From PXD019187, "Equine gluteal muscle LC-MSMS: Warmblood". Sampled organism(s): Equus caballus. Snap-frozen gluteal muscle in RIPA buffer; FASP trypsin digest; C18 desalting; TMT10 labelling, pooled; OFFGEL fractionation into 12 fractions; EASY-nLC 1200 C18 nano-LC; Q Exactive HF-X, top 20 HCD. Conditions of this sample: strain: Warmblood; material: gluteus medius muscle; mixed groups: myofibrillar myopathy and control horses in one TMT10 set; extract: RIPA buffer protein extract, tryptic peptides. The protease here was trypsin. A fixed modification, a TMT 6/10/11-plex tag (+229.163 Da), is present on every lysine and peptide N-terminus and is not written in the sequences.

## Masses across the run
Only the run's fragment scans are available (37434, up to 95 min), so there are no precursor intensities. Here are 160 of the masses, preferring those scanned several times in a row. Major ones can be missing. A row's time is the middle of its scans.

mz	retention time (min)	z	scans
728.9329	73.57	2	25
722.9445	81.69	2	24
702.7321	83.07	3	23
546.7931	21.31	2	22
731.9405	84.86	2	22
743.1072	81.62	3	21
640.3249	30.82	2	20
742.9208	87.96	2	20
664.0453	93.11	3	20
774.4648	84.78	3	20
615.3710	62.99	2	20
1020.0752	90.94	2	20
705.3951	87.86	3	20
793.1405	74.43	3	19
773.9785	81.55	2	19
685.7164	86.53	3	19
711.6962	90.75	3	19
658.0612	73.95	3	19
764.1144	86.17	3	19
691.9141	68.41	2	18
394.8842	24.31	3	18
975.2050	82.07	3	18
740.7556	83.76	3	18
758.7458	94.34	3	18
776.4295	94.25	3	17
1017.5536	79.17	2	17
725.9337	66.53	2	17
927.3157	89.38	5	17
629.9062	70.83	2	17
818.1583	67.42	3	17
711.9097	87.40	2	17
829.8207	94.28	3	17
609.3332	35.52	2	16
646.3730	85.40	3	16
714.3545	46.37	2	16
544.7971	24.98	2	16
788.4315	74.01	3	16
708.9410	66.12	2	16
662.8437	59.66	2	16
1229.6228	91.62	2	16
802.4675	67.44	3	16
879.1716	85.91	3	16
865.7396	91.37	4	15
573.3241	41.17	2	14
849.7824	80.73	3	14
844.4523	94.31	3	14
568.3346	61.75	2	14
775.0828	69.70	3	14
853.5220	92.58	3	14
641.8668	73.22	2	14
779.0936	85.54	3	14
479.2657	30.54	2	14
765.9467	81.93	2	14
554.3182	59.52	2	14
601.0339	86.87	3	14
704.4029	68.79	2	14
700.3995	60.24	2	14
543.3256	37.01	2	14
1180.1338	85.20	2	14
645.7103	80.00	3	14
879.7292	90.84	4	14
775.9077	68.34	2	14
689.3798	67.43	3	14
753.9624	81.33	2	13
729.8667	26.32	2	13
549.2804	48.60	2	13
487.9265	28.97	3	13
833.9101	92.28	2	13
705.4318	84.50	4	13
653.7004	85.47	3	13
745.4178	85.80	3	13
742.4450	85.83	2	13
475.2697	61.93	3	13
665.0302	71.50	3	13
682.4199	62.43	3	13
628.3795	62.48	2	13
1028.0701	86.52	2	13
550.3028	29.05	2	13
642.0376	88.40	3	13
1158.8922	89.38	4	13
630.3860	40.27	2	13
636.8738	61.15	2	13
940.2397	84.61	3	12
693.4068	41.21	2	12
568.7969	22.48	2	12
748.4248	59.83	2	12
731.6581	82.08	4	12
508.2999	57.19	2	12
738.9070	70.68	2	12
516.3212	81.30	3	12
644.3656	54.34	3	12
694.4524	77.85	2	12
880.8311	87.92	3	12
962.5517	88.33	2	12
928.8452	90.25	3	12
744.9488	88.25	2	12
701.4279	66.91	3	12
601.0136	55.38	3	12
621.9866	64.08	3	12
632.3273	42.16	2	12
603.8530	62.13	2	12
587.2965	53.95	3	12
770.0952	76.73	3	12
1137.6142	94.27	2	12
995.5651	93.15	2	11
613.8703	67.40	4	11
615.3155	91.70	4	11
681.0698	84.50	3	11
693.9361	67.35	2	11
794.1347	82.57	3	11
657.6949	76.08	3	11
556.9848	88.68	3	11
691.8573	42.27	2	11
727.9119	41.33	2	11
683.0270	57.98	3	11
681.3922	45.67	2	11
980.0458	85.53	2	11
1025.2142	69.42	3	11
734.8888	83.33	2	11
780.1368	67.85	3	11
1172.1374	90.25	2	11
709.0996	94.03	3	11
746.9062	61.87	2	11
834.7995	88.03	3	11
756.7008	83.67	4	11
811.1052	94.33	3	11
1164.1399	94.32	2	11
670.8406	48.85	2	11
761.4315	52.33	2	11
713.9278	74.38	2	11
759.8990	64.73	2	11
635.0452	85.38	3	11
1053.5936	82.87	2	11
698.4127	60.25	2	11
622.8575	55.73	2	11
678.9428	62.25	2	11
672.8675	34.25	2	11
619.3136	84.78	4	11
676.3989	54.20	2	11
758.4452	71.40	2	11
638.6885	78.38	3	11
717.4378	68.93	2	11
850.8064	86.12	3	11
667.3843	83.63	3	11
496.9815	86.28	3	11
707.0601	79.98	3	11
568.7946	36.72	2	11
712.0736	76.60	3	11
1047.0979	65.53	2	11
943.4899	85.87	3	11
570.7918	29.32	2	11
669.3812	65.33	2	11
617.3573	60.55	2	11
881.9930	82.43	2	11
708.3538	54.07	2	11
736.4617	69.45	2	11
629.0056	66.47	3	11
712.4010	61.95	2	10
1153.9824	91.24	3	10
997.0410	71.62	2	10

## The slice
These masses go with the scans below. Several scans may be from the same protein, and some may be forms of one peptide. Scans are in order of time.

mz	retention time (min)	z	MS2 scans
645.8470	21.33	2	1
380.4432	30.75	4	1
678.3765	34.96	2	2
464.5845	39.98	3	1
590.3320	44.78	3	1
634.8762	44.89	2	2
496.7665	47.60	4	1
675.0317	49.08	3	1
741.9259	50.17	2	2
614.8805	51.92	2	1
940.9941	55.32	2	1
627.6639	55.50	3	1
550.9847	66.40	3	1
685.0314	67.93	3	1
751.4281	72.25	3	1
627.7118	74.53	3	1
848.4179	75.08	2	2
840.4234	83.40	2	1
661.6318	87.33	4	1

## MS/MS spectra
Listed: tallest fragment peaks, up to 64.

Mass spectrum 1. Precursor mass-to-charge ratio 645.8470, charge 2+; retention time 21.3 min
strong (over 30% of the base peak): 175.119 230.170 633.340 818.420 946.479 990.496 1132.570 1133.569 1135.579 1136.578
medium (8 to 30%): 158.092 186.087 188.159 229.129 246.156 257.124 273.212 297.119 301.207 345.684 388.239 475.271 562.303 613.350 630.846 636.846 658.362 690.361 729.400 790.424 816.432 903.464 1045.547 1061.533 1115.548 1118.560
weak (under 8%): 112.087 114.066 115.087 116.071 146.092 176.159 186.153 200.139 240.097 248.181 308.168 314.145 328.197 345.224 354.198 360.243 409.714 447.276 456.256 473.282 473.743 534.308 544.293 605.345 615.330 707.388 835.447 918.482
Likeliest peptide: ASSSAGQQVAR [confident, 99%]
From: Basement membrane-specific heparan sulfate proteoglycan core protein (HSPG2, F7C0I7)
Assignments:
immonium R-NH3: 112.09
y1-NH3: 158.09
y1: 175.12
int GQ: 186.09
y2-NH3: 229.13
intact tag: 230.17
y2: 246.16
int QQ: 257.12
a1: 273.21
b1: 301.21
int GQQ: 314.15
y3-NH3: 328.20
y3: 345.22
a2: 360.24
b2: 388.24
a3: 447.28
y4-NH3: 456.26
y4: 473.28
b3: 475.27
a4: 534.31
b4-H2O: 544.29
b4: 562.30
a5: 605.35
b5-H2O: 615.33
b5: 633.34
p-H2O²⁺: 636.85
y6: 658.36
b6: 690.36
y7: 729.40
a7: 790.42
y8: 816.43
b7: 818.42
y9: 903.46
a8: 918.48
b8: 946.48
y10: 990.50
b9: 1045.55

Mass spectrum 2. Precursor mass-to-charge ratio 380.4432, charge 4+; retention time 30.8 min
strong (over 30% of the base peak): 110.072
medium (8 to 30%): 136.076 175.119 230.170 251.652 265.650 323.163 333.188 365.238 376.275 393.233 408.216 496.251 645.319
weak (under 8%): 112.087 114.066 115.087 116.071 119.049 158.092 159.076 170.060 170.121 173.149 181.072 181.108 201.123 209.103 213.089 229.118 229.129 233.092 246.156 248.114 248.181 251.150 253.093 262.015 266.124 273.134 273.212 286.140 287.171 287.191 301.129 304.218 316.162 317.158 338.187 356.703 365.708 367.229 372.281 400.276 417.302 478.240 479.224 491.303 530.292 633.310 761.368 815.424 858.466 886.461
Likeliest peptide: YHDLGAHYSAR [confident, 99%]
From: NADH dehydrogenase [ubiquinone] 1 beta subcomplex subunit 10 (NDUFB10, F6W720)
Assignments:
immonium H: 110.07
immonium R-NH3: 112.09
immonium Y: 136.08
y1-NH3: 158.09
int SA: 159.08
y1: 175.12
int AH-CO: 181.11
int DL-CO: 201.12
int AH: 209.10
int DL: 229.12
y2-NH3: 229.13
intact tag: 230.17
y2: 246.16
int HD: 253.09
b2²⁺: 265.65
int GAH: 266.12
int HY-CO: 273.13
int DLG: 286.14
int HY: 301.13
y3-NH3: 316.16
y5²⁺: 317.16
b3²⁺: 323.16
y3: 333.19
a1: 365.24
b1: 393.23
b5²⁺: 408.22
y4-H2O: 478.24
y4-NH3: 479.22
y4: 496.25
b2: 530.29
y5: 633.31
b3: 645.32
y7: 761.37
b5: 815.42
a6: 858.47
b6: 886.46

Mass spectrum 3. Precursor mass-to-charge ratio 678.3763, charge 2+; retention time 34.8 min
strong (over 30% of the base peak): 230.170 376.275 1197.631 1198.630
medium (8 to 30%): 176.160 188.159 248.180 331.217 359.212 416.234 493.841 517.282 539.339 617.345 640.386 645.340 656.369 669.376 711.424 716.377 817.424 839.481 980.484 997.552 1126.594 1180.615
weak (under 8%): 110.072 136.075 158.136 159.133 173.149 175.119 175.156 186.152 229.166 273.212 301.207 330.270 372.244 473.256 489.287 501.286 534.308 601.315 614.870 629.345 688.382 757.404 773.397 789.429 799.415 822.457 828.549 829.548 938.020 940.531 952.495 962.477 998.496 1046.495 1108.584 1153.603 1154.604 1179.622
Likeliest peptide: EGTQATYK [confident, 99%]
From: Complement factor H (CFH, F6ZQ77)
Assignments:
immonium Y: 136.08
intact tag: 230.17
a1: 331.22
b1: 359.21
y1: 376.28
b2: 416.23
a3: 489.29
b3: 517.28
y2: 539.34
a4: 617.35
y3: 640.39
b4: 645.34
p-H2O²⁺: 669.38
a5: 688.38
y4: 711.42
b5: 716.38
a6: 789.43
b6-H2O: 799.42
b6: 817.42
y5-NH3: 822.46
y5: 839.48
y6: 940.53
a7: 952.50
b7-H2O: 962.48
b7: 980.48
y7: 997.55

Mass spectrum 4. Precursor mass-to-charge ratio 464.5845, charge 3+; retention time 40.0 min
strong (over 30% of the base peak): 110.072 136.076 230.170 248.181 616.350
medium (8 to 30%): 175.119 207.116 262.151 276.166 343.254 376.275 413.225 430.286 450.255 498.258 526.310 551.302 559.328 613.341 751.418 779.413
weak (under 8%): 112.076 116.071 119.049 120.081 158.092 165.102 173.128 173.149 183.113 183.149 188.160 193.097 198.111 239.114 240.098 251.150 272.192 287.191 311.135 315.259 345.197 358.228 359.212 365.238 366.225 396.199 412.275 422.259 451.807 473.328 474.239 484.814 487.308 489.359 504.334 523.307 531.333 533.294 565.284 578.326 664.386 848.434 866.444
Likeliest peptide: LSEGYSIHTR [confident, 99%]
From: Proteasome subunit beta type-1 (PSMB1, F6YYB1)
Assignments:
immonium H: 110.07
immonium Y: 136.08
y1-NH3: 158.09
y1: 175.12
y3-H2O²⁺: 198.11
y3²⁺: 207.12
intact tag: 230.17
int HT: 239.11
int IH: 251.15
y2: 276.17
a1: 315.26
b1: 343.25
y3-NH3: 396.20
b2-H2O: 412.28
y3: 413.23
b2: 430.29
y4: 526.31
a3: 531.33
b3: 559.33
y5: 613.34
b4: 616.35
a5: 751.42
b5: 779.41
b6-H2O: 848.43
b6: 866.44

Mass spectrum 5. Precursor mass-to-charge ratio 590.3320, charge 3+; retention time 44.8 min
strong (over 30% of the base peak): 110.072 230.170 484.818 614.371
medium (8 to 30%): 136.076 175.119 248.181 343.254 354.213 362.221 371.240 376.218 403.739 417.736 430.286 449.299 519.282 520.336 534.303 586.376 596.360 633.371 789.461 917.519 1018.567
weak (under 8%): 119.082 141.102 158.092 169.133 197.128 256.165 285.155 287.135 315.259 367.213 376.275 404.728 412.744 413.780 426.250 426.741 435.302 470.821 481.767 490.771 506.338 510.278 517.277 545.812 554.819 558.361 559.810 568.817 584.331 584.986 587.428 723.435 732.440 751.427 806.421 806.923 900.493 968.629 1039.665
Likeliest peptide: LSPSHTQGVVYPVR [confident, 99%]
From: Basement membrane-specific heparan sulfate proteoglycan core protein (HSPG2, F7C0I7)
Assignments:
immonium H: 110.07
immonium Y: 136.08
y1-NH3: 158.09
int PV-CO: 169.13
y1: 175.12
int PV: 197.13
intact tag: 230.17
int GVV: 256.17
int QGV: 285.16
int TQG: 287.14
a1: 315.26
b1: 343.25
y3-NH3: 354.21
b5-H2O²⁺: 367.21
y3: 371.24
b5²⁺: 376.22
b6-H2O²⁺: 417.74
b6²⁺: 426.74
b2: 430.29
b7-H2O²⁺: 481.77
b7²⁺: 490.77
b8-H2O²⁺: 510.28
y4-NH3: 517.28
b8²⁺: 519.28
y4: 534.30
b9-H2O²⁺: 559.81
b9²⁺: 568.82
p-H2O³⁺: 584.33
a4: 586.38
b4-H2O: 596.36
b4: 614.37
y5: 633.37
a5: 723.44
y6: 732.44
b5: 751.43
y7: 789.46
y8-NH3: 900.49
y8: 917.52
y9: 1018.57

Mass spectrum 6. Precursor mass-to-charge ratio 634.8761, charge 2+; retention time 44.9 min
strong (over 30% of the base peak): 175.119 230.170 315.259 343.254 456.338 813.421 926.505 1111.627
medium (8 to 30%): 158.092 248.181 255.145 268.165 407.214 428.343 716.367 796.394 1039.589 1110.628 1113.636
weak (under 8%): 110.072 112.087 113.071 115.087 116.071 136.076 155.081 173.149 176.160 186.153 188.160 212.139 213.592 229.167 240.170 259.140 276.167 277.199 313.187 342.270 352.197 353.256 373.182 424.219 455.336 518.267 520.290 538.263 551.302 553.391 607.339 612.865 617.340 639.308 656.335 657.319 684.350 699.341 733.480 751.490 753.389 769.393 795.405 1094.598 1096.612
Likeliest peptide: LLPPTQNTR [confident, 99%]
From: Collagen alpha-1(VI) chain (COL6A1, A0A3Q2KM06)
Assignments:
immonium R-NH3: 112.09
y1-NH3: 158.09
y1: 175.12
intact tag: 230.17
y2-NH3: 259.14
y2: 276.17
a1: 315.26
b1: 343.25
y3-NH3: 373.18
y7²⁺: 407.21
int PPTQ: 424.22
a2: 428.34
b2: 456.34
y4: 518.27
int PPTQN: 538.26
b3: 553.39
int PPTQNT: 639.31
y6-NH3: 699.34
y6: 716.37
b5-H2O: 733.48
b5: 751.49
y7-H2O: 795.41
y7-NH3: 796.39
y7: 813.42
y8: 926.51

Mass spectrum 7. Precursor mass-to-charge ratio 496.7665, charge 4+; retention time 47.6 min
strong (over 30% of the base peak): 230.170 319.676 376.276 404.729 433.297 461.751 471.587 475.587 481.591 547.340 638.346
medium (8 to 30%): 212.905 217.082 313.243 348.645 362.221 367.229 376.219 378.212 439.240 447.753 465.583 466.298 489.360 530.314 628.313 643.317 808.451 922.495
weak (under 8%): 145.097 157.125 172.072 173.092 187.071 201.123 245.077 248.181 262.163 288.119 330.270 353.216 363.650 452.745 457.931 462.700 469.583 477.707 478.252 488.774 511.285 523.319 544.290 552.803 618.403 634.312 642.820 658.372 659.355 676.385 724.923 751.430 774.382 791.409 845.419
Likeliest peptide: HVGDLGNVTADENGK [confident, 99%]
From: Superoxide dismutase [Cu-Zn] (SOD1, P00443)
Assignments:
int TA-CO: 145.10
int GN: 172.07
int TA: 173.09
int AD: 187.07
int VT: 201.12
int DE-CO: 217.08
intact tag: 230.17
int DE: 245.08
b3²⁺: 262.16
int TAD: 288.12
b4²⁺: 319.68
b1: 367.23
b5²⁺: 376.22
y1: 376.28
b6²⁺: 404.73
y2: 433.30
b7-H2O²⁺: 452.75
b7²⁺: 461.75
b2: 466.30
b8²⁺: 511.29
b3: 523.32
y3-NH3: 530.31
y3: 547.34
b9-H2O²⁺: 552.80
b4: 638.35
y4-H2O: 658.37
y4-NH3: 659.36
y4: 676.39
b5: 751.43
y5-NH3: 774.38
y5: 791.41
b6: 808.45
y6-NH3: 845.42
b7: 922.50

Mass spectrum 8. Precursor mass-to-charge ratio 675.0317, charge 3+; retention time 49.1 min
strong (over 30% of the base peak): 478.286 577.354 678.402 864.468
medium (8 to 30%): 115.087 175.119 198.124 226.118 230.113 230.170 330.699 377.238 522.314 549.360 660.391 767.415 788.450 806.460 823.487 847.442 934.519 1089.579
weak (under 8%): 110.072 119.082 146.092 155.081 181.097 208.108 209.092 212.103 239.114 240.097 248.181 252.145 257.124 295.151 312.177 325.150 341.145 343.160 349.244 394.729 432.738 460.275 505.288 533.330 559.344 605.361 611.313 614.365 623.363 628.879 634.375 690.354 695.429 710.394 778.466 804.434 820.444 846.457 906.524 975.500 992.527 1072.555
Likeliest peptide: FTVTQQPQPGSTPLHR [confident, 99%]
From: Basement membrane-specific heparan sulfate proteoglycan core protein (HSPG2, F7C0I7)
Assignments:
immonium H: 110.07
int PG: 155.08
y1: 175.12
int QP-CO: 198.12
int TQ-H2O: 212.10
int QP: 226.12
int TQ: 230.11
intact tag: 230.17
int QQ: 257.12
y2-NH3: 295.15
y2: 312.18
int PGST: 343.16
a1: 349.24
b1: 377.24
y8²⁺: 432.74
b2-H2O: 460.28
b2: 478.29
y4-NH3: 505.29
y4: 522.31
a3: 549.36
b3-H2O: 559.34
b3: 577.35
y5: 623.36
b4-H2O: 660.39
b4: 678.40
y6: 710.39
y7: 767.42
a5: 778.47
b5-H2O: 788.45
b5: 806.46
y8-H2O: 846.46
y8-NH3: 847.44
y8: 864.47
a6: 906.52
b6: 934.52
y9-NH3: 975.50
y9: 992.53
y10-NH3: 1072.56
y10: 1089.58

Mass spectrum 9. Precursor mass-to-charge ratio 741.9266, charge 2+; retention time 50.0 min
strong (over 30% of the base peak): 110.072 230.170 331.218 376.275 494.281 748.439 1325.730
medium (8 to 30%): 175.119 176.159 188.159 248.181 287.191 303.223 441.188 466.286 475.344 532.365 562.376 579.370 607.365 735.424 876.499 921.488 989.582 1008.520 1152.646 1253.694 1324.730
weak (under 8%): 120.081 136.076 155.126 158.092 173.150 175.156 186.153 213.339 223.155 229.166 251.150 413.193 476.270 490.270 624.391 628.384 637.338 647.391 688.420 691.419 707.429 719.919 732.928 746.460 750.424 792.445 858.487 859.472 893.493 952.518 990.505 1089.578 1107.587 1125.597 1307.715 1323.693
Likeliest peptide: TYLQGESVK [confident, 99%]
From: Complement factor H (CFH, F6ZQ77)
Assignments:
immonium Y: 136.08
intact tag: 230.17
a1: 303.22
b1: 331.22
y1: 376.28
a2: 466.29
y2: 475.34
b2-H2O: 476.27
b2: 494.28
y3: 562.38
a3: 579.37
b3: 607.37
y4: 691.42
a4: 707.43
p-H2O²⁺: 732.93
b4: 735.42
y5: 748.44
b5: 792.45
y6-H2O: 858.49
y6-NH3: 859.47
y6: 876.50
a6: 893.49
b6: 921.49
y7: 989.58
b7-H2O: 990.51
b7: 1008.52
b8-H2O: 1089.58
b8: 1107.59
y8: 1152.65

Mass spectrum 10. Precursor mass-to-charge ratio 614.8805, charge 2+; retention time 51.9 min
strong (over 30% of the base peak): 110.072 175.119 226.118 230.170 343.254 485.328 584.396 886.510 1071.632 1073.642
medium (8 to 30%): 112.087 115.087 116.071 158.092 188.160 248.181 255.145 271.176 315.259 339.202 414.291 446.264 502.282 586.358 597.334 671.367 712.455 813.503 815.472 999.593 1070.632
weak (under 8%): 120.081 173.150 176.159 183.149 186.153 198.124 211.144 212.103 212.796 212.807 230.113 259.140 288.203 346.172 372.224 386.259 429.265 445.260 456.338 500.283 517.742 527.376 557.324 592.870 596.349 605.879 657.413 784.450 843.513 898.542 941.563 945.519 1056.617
Likeliest peptide: LAAVQTQLR [confident, 99%]
From: Rab-interacting lysosomal protein (RILP, A0A9L0RGZ1)
Assignments:
immonium R-NH3: 112.09
y1-NH3: 158.09
y1: 175.12
intact tag: 230.17
y2-NH3: 271.18
y2: 288.20
a1: 315.26
b1: 343.25
b2: 414.29
b3: 485.33
y4-NH3: 500.28
b4: 584.40
p-H2O²⁺: 605.88
b5: 712.46
b6: 813.50
y7: 815.47
y8: 886.51
b7: 941.56

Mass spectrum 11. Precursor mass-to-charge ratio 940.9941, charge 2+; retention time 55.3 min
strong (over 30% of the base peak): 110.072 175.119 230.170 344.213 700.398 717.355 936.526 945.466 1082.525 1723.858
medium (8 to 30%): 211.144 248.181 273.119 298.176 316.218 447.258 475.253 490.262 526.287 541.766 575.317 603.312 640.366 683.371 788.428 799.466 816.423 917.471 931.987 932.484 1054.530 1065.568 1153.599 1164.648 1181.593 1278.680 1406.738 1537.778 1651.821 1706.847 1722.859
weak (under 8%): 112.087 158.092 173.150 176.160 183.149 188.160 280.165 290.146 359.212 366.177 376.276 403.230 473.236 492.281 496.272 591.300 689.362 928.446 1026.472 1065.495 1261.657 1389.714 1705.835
Likeliest peptide: NMQNVEHVPLSLDR [confident, 99%]
From: Proteasome subunit beta type-1 (PSMB1, F6YYB1)
Assignments:
immonium H: 110.07
immonium R-NH3: 112.09
y1-NH3: 158.09
y1: 175.12
int PL-CO: 183.15
int PL: 211.14
intact tag: 230.17
y2-NH3: 273.12
int PLS-H2O: 280.17
y2: 290.15
int PLS: 298.18
a1: 316.22
b1: 344.21
int VEH: 366.18
y3: 403.23
a2: 447.26
y4-NH3: 473.24
b2: 475.25
y4: 490.26
int PLSLD: 526.29
b7²⁺: 541.77
a3: 575.32
b8²⁺: 591.30
b3: 603.31
y6-NH3: 683.37
a4: 689.36
y6: 700.40
b4: 717.36
a5: 788.43
y7: 799.47
b5: 816.42
a6: 917.47
b6-NH3: 928.45
p-H2O²⁺: 931.99
p-NH3²⁺: 932.48
y8: 936.53
b6: 945.47
a7: 1054.53
b7-NH3: 1065.50
y9: 1065.57
b7: 1082.53
a8: 1153.60
b8: 1181.59
y12-NH3: 1389.71
y12: 1406.74
y13: 1537.78

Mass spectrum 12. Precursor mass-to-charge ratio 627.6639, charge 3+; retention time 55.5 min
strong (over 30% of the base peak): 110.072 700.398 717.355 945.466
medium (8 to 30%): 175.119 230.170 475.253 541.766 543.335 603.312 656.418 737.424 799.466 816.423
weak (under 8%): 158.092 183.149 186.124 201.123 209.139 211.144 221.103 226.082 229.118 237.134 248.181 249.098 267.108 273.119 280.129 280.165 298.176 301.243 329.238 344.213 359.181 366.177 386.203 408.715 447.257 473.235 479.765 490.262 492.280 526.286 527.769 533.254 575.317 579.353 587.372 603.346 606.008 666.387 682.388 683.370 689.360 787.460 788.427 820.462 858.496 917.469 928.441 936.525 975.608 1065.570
Same neutral mass as scan 11, at another charge and at about the same time. Recurring here: that scan's b6, b7²⁺, y1, y4, y6, y7, y8 and y9.
Likeliest peptide: NMQNVEHVPLSLDR [confident, 99%]
From: Proteasome subunit beta type-1 (PSMB1, F6YYB1)
Assignments:
immonium H: 110.07
y1-NH3: 158.09
y1: 175.12
int PL-CO: 183.15
int LS: 201.12
int HV-CO: 209.14
int PL: 211.14
int VE: 229.12
intact tag: 230.17
int HV: 237.13
int EH-H2O: 249.10
int EH: 267.11
y2-NH3: 273.12
int PLS-H2O: 280.17
int PLS: 298.18
b1: 344.21
int VEH: 366.18
y3-NH3: 386.20
a2: 447.26
y4-NH3: 473.24
b2: 475.25
y4: 490.26
int PLSLD: 526.29
b7-NH3²⁺: 533.25
b7²⁺: 541.77
a3: 575.32
b3: 603.31
y5: 603.35
y6-H2O: 682.39
y6-NH3: 683.37
a4: 689.36
y6: 700.40
b4: 717.36
a5: 788.43
y7: 799.47
b5: 816.42
a6: 917.47
b6-NH3: 928.44
y8: 936.53
b6: 945.47
y9: 1065.57

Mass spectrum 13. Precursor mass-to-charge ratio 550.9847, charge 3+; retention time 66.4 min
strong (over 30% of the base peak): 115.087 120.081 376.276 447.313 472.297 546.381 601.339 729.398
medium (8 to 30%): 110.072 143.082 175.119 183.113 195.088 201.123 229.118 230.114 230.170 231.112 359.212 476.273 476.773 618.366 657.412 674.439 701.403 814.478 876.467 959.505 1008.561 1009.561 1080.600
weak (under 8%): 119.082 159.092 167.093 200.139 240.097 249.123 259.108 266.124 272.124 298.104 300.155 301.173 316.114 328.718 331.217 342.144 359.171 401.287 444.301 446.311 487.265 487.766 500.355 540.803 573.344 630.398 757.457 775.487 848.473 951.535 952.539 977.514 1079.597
Likeliest peptide: ELEQFTQVAK [confident, 99%]
From: NADH dehydrogenase [ubiquinone] 1 beta subcomplex subunit 10 (NDUFB10, F6W720)
Assignments:
immonium F: 120.08
int TQ: 230.11
intact tag: 230.17
int FT-H2O: 231.11
int FT: 249.12
a1: 331.22
b1: 359.21
y1: 376.28
a2: 444.30
y2: 447.31
b2: 472.30
y3: 546.38
a3: 573.34
b3: 601.34
y4-NH3: 657.41
y4: 674.44
a4: 701.40
b4: 729.40
y5: 775.49
a5: 848.47
b5: 876.47
b6-H2O: 959.51
b6: 977.51

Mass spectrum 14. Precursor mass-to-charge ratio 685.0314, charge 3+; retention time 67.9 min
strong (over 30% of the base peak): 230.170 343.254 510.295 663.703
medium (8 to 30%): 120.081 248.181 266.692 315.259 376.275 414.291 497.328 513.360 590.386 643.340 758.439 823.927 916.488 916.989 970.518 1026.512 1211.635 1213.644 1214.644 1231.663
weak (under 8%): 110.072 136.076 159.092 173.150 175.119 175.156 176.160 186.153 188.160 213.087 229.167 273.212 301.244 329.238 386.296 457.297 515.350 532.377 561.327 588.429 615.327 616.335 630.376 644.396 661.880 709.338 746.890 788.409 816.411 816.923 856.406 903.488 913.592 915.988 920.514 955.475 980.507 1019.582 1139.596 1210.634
Likeliest peptide: LAM[+15.9949]FNPDVSWDRK [confident, 99%]
From: Cytochrome c oxidase subunit NDUFA4 (NDUFA4, F6ZIP2)
Assignments:
immonium F: 120.08
immonium W: 159.09
intact tag: 230.17
y2²⁺: 266.69
a1: 315.26
b1: 343.25
y1: 376.28
a2: 386.30
b2: 414.29
b3-CH4SO: 497.33
y6²⁺: 510.30
y2-NH3: 515.35
y2: 532.38
b3: 561.33
y8²⁺: 616.34
y3-NH3: 630.38
b4-CH4SO: 644.40
p-CH4SO³⁺: 663.70
y10²⁺: 746.89
b5-CH4SO: 758.44
y5-NH3: 903.49
y5: 920.51
b7-CH4SO: 970.52
y6: 1019.58
y8-H2O: 1213.64
y8-NH3: 1214.64
y8: 1231.66

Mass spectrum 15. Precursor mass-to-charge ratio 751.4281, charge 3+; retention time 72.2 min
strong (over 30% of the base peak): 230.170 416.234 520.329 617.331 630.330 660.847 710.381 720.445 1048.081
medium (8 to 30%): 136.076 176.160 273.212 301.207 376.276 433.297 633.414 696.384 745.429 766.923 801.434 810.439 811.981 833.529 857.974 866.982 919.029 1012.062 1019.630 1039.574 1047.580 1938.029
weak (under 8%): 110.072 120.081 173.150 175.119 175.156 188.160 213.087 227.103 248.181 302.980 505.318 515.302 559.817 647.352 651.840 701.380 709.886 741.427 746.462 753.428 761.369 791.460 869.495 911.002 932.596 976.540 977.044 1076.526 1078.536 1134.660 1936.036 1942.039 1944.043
Likeliest peptide: ADVDMKDSVISLSGK [confident, 99%]
From: Superoxide dismutase [Cu-Zn] (SOD1, P00443)
Assignments:
intact tag: 230.17
a1: 273.21
b1: 301.21
y1: 376.28
b2: 416.23
y2: 433.30
b3: 515.30
y3: 520.33
b6²⁺: 559.82
b7²⁺: 617.33
b4: 630.33
y4: 633.41
b8-H2O²⁺: 651.84
b8²⁺: 660.85
b9-H2O²⁺: 701.38
b9²⁺: 710.38
y5: 720.45
p-H2O³⁺: 745.43
y10²⁺: 746.46
b5: 761.37
b10²⁺: 766.92
b11-H2O²⁺: 801.43
b11²⁺: 810.44
y11²⁺: 811.98
y6: 833.53
b12-H2O²⁺: 857.97
b12²⁺: 866.98
y12²⁺: 869.50
y13²⁺: 919.03
y7: 932.60
y14²⁺: 976.54
y14²⁺ isotope: 977.04
y8: 1019.63
y9: 1134.66

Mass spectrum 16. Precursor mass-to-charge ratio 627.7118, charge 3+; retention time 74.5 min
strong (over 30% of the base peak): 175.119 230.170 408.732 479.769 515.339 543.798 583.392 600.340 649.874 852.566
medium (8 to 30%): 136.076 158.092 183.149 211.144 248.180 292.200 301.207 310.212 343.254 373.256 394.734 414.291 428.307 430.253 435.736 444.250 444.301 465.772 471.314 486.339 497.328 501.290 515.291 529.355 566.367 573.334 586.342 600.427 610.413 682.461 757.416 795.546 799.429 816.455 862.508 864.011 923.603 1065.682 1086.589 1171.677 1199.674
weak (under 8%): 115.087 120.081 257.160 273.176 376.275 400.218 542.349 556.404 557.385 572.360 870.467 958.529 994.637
Likeliest peptide: RFGPEAAAGLVPLVVR [confident, 99%]
From: Rab-interacting lysosomal protein (RILP, A0A9L0RGZ1)
Assignments:
immonium F: 120.08
y1-NH3: 158.09
y1: 175.12
int PL-CO: 183.15
int PL: 211.14
intact tag: 230.17
y2-NH3: 257.16
y5²⁺: 292.20
int LVP: 310.21
y3: 373.26
b5-NH3²⁺: 400.22
b5²⁺: 408.73
b6-NH3²⁺: 435.74
b6²⁺: 444.25
b7²⁺: 479.77
y4: 486.34
b8²⁺: 515.29
b9²⁺: 543.80
y5-NH3: 566.37
b3-NH3: 573.33
y5: 583.39
b10²⁺: 600.34
b11²⁺: 649.87
y6: 682.46
y7: 795.55
b5-NH3: 799.43
b5: 816.46
y8: 852.57
b6-NH3: 870.47
y9: 923.60
b7: 958.53
y10: 994.64
y11: 1065.68
b9: 1086.59
a10: 1171.68
b10: 1199.67

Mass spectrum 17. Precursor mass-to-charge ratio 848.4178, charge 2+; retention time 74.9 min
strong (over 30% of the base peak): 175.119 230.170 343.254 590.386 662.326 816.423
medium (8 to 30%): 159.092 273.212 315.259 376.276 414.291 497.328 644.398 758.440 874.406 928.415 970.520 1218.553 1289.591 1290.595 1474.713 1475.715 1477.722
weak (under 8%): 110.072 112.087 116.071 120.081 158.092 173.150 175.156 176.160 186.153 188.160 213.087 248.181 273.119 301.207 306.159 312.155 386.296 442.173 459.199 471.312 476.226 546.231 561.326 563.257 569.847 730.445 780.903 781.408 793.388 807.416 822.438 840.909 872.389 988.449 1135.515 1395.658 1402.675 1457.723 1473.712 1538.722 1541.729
Compared with scan 14, this peptide measures about 357.25 Da lighter. Shared peaks include scan 14's b1, b2 and b3. Shifted by that mass: that scan's y5 to 563.26 (y4 here), y6 to 662.33 (y5 here), y8 to 874.41 (y7 here).
Likeliest peptide: LAM[+15.9949]FNPDVSWDR [confident, 99%]
From: Cytochrome c oxidase subunit NDUFA4 (NDUFA4, F6ZIP2)
Assignments:
immonium R-NH3: 112.09
immonium F: 120.08
y1-NH3: 158.09
immonium W: 159.09
y1: 175.12
intact tag: 230.17
y2-NH3: 273.12
int PDV: 312.16
a1: 315.26
b1: 343.25
a2: 386.30
b2: 414.29
y3-NH3: 459.20
y3: 476.23
b3-CH4SO: 497.33
y4-NH3: 546.23
b3: 561.33
y4: 563.26
b4-CH4SO: 644.40
y5: 662.33
b5-CH4SO: 758.44
p-CH4SO²⁺: 816.42
b5: 822.44
y7: 874.41
b7-CH4SO: 970.52
y8: 988.45
y9: 1135.52
y10-CH4SO: 1218.55
y11-CH4SO: 1289.59
y11-CH4SO isotope: 1290.60
b11-CH4SO: 1457.72

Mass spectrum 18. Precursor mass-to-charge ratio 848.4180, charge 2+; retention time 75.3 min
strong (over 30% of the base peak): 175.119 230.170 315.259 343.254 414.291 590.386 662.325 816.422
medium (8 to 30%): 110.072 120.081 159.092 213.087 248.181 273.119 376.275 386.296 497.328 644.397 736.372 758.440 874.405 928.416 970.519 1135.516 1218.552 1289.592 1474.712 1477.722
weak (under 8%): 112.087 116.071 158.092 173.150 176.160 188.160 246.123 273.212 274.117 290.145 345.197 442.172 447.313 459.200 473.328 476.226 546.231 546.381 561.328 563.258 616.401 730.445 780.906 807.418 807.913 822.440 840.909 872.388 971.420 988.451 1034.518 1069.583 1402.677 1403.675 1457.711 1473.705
The same precursor as scan 17 and at about the same time. Recurring here: that scan's b5, y1, y3, y4, y5, y7, y8 and y9.
Likeliest peptide: LAM[+15.9949]FNPDVSWDR [confident, 99%]
From: Cytochrome c oxidase subunit NDUFA4 (NDUFA4, F6ZIP2)
Assignments:
immonium R-NH3: 112.09
immonium F: 120.08
y1-NH3: 158.09
immonium W: 159.09
y1: 175.12
intact tag: 230.17
y2-NH3: 273.12
y2-NH3 isotope: 274.12
y2: 290.15
a1: 315.26
b1: 343.25
a2: 386.30
b2: 414.29
y3-NH3: 459.20
y3: 476.23
b3-CH4SO: 497.33
y4-NH3: 546.23
b3: 561.33
y4: 563.26
b4-CH4SO: 644.40
y5: 662.33
b5-CH4SO: 758.44
p-CH4SO²⁺: 816.42
b5: 822.44
y7: 874.41
b7-CH4SO: 970.52
y8-NH3: 971.42
y8: 988.45
b7: 1034.52
b8-CH4SO: 1069.58
y9: 1135.52
y10-CH4SO: 1218.55
y11-CH4SO: 1289.59
b11-CH4SO: 1457.71

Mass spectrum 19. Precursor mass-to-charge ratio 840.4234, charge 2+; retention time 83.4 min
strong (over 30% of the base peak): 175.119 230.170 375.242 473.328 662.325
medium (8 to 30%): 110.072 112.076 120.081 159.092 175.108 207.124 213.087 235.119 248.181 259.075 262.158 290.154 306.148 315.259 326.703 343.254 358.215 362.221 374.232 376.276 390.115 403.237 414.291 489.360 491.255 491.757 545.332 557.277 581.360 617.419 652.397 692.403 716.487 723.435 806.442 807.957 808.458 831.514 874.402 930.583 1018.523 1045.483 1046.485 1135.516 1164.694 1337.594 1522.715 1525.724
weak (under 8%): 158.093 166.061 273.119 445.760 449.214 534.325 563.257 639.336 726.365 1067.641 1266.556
Against scan 17, this peptide measures about 15.99 Da lighter. The peaks in common include that scan's b1, b2, y1, y4, y5, y7 and y9. Shifted by that mass: that scan's b3 to 545.33, b5 to 806.44.
Likeliest peptide: LAMFNPDVSWDR [confident, 99%]
From: Cytochrome c oxidase subunit NDUFA4 (NDUFA4, F6ZIP2)
Assignments:
immonium F: 120.08
y1-NH3: 158.09
immonium W: 159.09
y1: 175.12
intact tag: 230.17
y2-NH3: 273.12
a1: 315.26
b1: 343.25
b2: 414.29
b3: 545.33
y4: 563.26
y5: 662.33
b4: 692.40
b5: 806.44
y7: 874.40
b7: 1018.52
y9: 1135.52
y10: 1266.56
y11: 1337.59

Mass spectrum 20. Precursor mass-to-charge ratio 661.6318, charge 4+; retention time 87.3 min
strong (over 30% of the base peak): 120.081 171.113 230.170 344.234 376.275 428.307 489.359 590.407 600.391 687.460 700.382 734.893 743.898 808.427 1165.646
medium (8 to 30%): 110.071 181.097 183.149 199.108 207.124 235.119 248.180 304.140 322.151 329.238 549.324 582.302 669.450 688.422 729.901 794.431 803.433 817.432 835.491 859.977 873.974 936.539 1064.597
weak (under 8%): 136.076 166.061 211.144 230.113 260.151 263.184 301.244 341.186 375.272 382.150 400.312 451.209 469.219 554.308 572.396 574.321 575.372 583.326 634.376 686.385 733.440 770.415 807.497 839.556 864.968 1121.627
Likeliest peptide: VVPYFTQTPHSFLPLPTIK [confident, 99%]
From: Basement membrane-specific heparan sulfate proteoglycan core protein (HSPG2, F7C0I7)
Assignments:
immonium H: 110.07
immonium F: 120.08
immonium Y: 136.08
int TP-CO: 171.11
int TP-H2O: 181.10
int LP-CO: 183.15
int TP: 199.11
int PH-CO: 207.12
int LP: 211.14
int TQ: 230.11
intact tag: 230.17
int PH: 235.12
a1: 301.24
int PHS-H2O: 304.14
int PHS: 322.15
b1: 329.24
y4²⁺: 344.23
y1: 376.28
a2: 400.31
b2: 428.31
int PHSF: 469.22
y2: 489.36
y3-H2O: 572.40
int PHSFL: 582.30
y3: 590.41
y4-H2O: 669.45
y4: 687.46
b4: 688.42
b10²⁺: 700.38
b11-H2O²⁺: 734.89
b11²⁺: 743.90
a5: 807.50
b12-H2O²⁺: 808.43
b12²⁺: 817.43
b5: 835.49
b13-H2O²⁺: 864.97
b13²⁺: 873.97
b6: 936.54
b7: 1064.60
b8: 1165.65

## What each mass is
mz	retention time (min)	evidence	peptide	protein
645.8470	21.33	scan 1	ASSSAGQQVAR	HSPG2
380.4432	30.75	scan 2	YHDLGAHYSAR	NDUFB10
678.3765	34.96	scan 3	EGTQATYK	CFH
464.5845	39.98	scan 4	LSEGYSIHTR	PSMB1
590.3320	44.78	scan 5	LSPSHTQGVVYPVR	HSPG2
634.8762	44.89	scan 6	LLPPTQNTR	COL6A1
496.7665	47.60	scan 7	HVGDLGNVTADENGK	SOD1
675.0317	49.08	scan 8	FTVTQQPQPGSTPLHR	HSPG2
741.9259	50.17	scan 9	TYLQGESVK	CFH
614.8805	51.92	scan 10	LAAVQTQLR	RILP
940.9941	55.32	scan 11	NMQNVEHVPLSLDR	PSMB1
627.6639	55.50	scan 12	NMQNVEHVPLSLDR	PSMB1
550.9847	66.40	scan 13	ELEQFTQVAK	NDUFB10
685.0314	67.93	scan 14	LAM[+15.9949]FNPDVSWDRK	NDUFA4
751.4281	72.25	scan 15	ADVDMKDSVISLSGK	SOD1
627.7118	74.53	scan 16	RFGPEAAAGLVPLVVR	RILP
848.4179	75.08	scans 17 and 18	LAM[+15.9949]FNPDVSWDR	NDUFA4
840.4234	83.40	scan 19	LAMFNPDVSWDR	NDUFA4
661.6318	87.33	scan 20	VVPYFTQTPHSFLPLPTIK	HSPG2

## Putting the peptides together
- Scans 1, 5, 8 and 20: 4 peptides of Basement membrane-specific heparan sulfate proteoglycan core protein (HSPG2, F7C0I7). These scans cover residues 1011-1026, 1935-1945, 2537-2550 and 3674-3692 of its 4423 residues.
- Scans 2 and 13: 2 peptides of NADH dehydrogenase [ubiquinone] 1 beta subcomplex subunit 10 (NDUFB10, F6W720). These scans cover residues 122-131 and 137-147 of its 170 residues.
- Scans 3 and 9: 2 peptides of Complement factor H (CFH, F6ZQ77). These scans cover residues 52-59 and 413-421 of its 1191 residues.
- Scans 4, 11 and 12: 2 peptides of Proteasome subunit beta type-1 (PSMB1, F6YYB1). These scans cover residues 222-231 and 350-363 of its 406 residues.
- Scans 7 and 15: 2 peptides of Superoxide dismutase [Cu-Zn] (SOD1, P00443). These scans cover residues 81-110 of its 154 residues.
- Scans 10 and 16: 2 peptides of Rab-interacting lysosomal protein (RILP, A0A9L0RGZ1). These scans cover residues 45-60 and 162-170 of its 380 residues.
- Scans 14, 17, 18 and 19: 2 peptides of Cytochrome c oxidase subunit NDUFA4 (NDUFA4, F6ZIP2). These scans cover residues 36-48 of its 82 residues.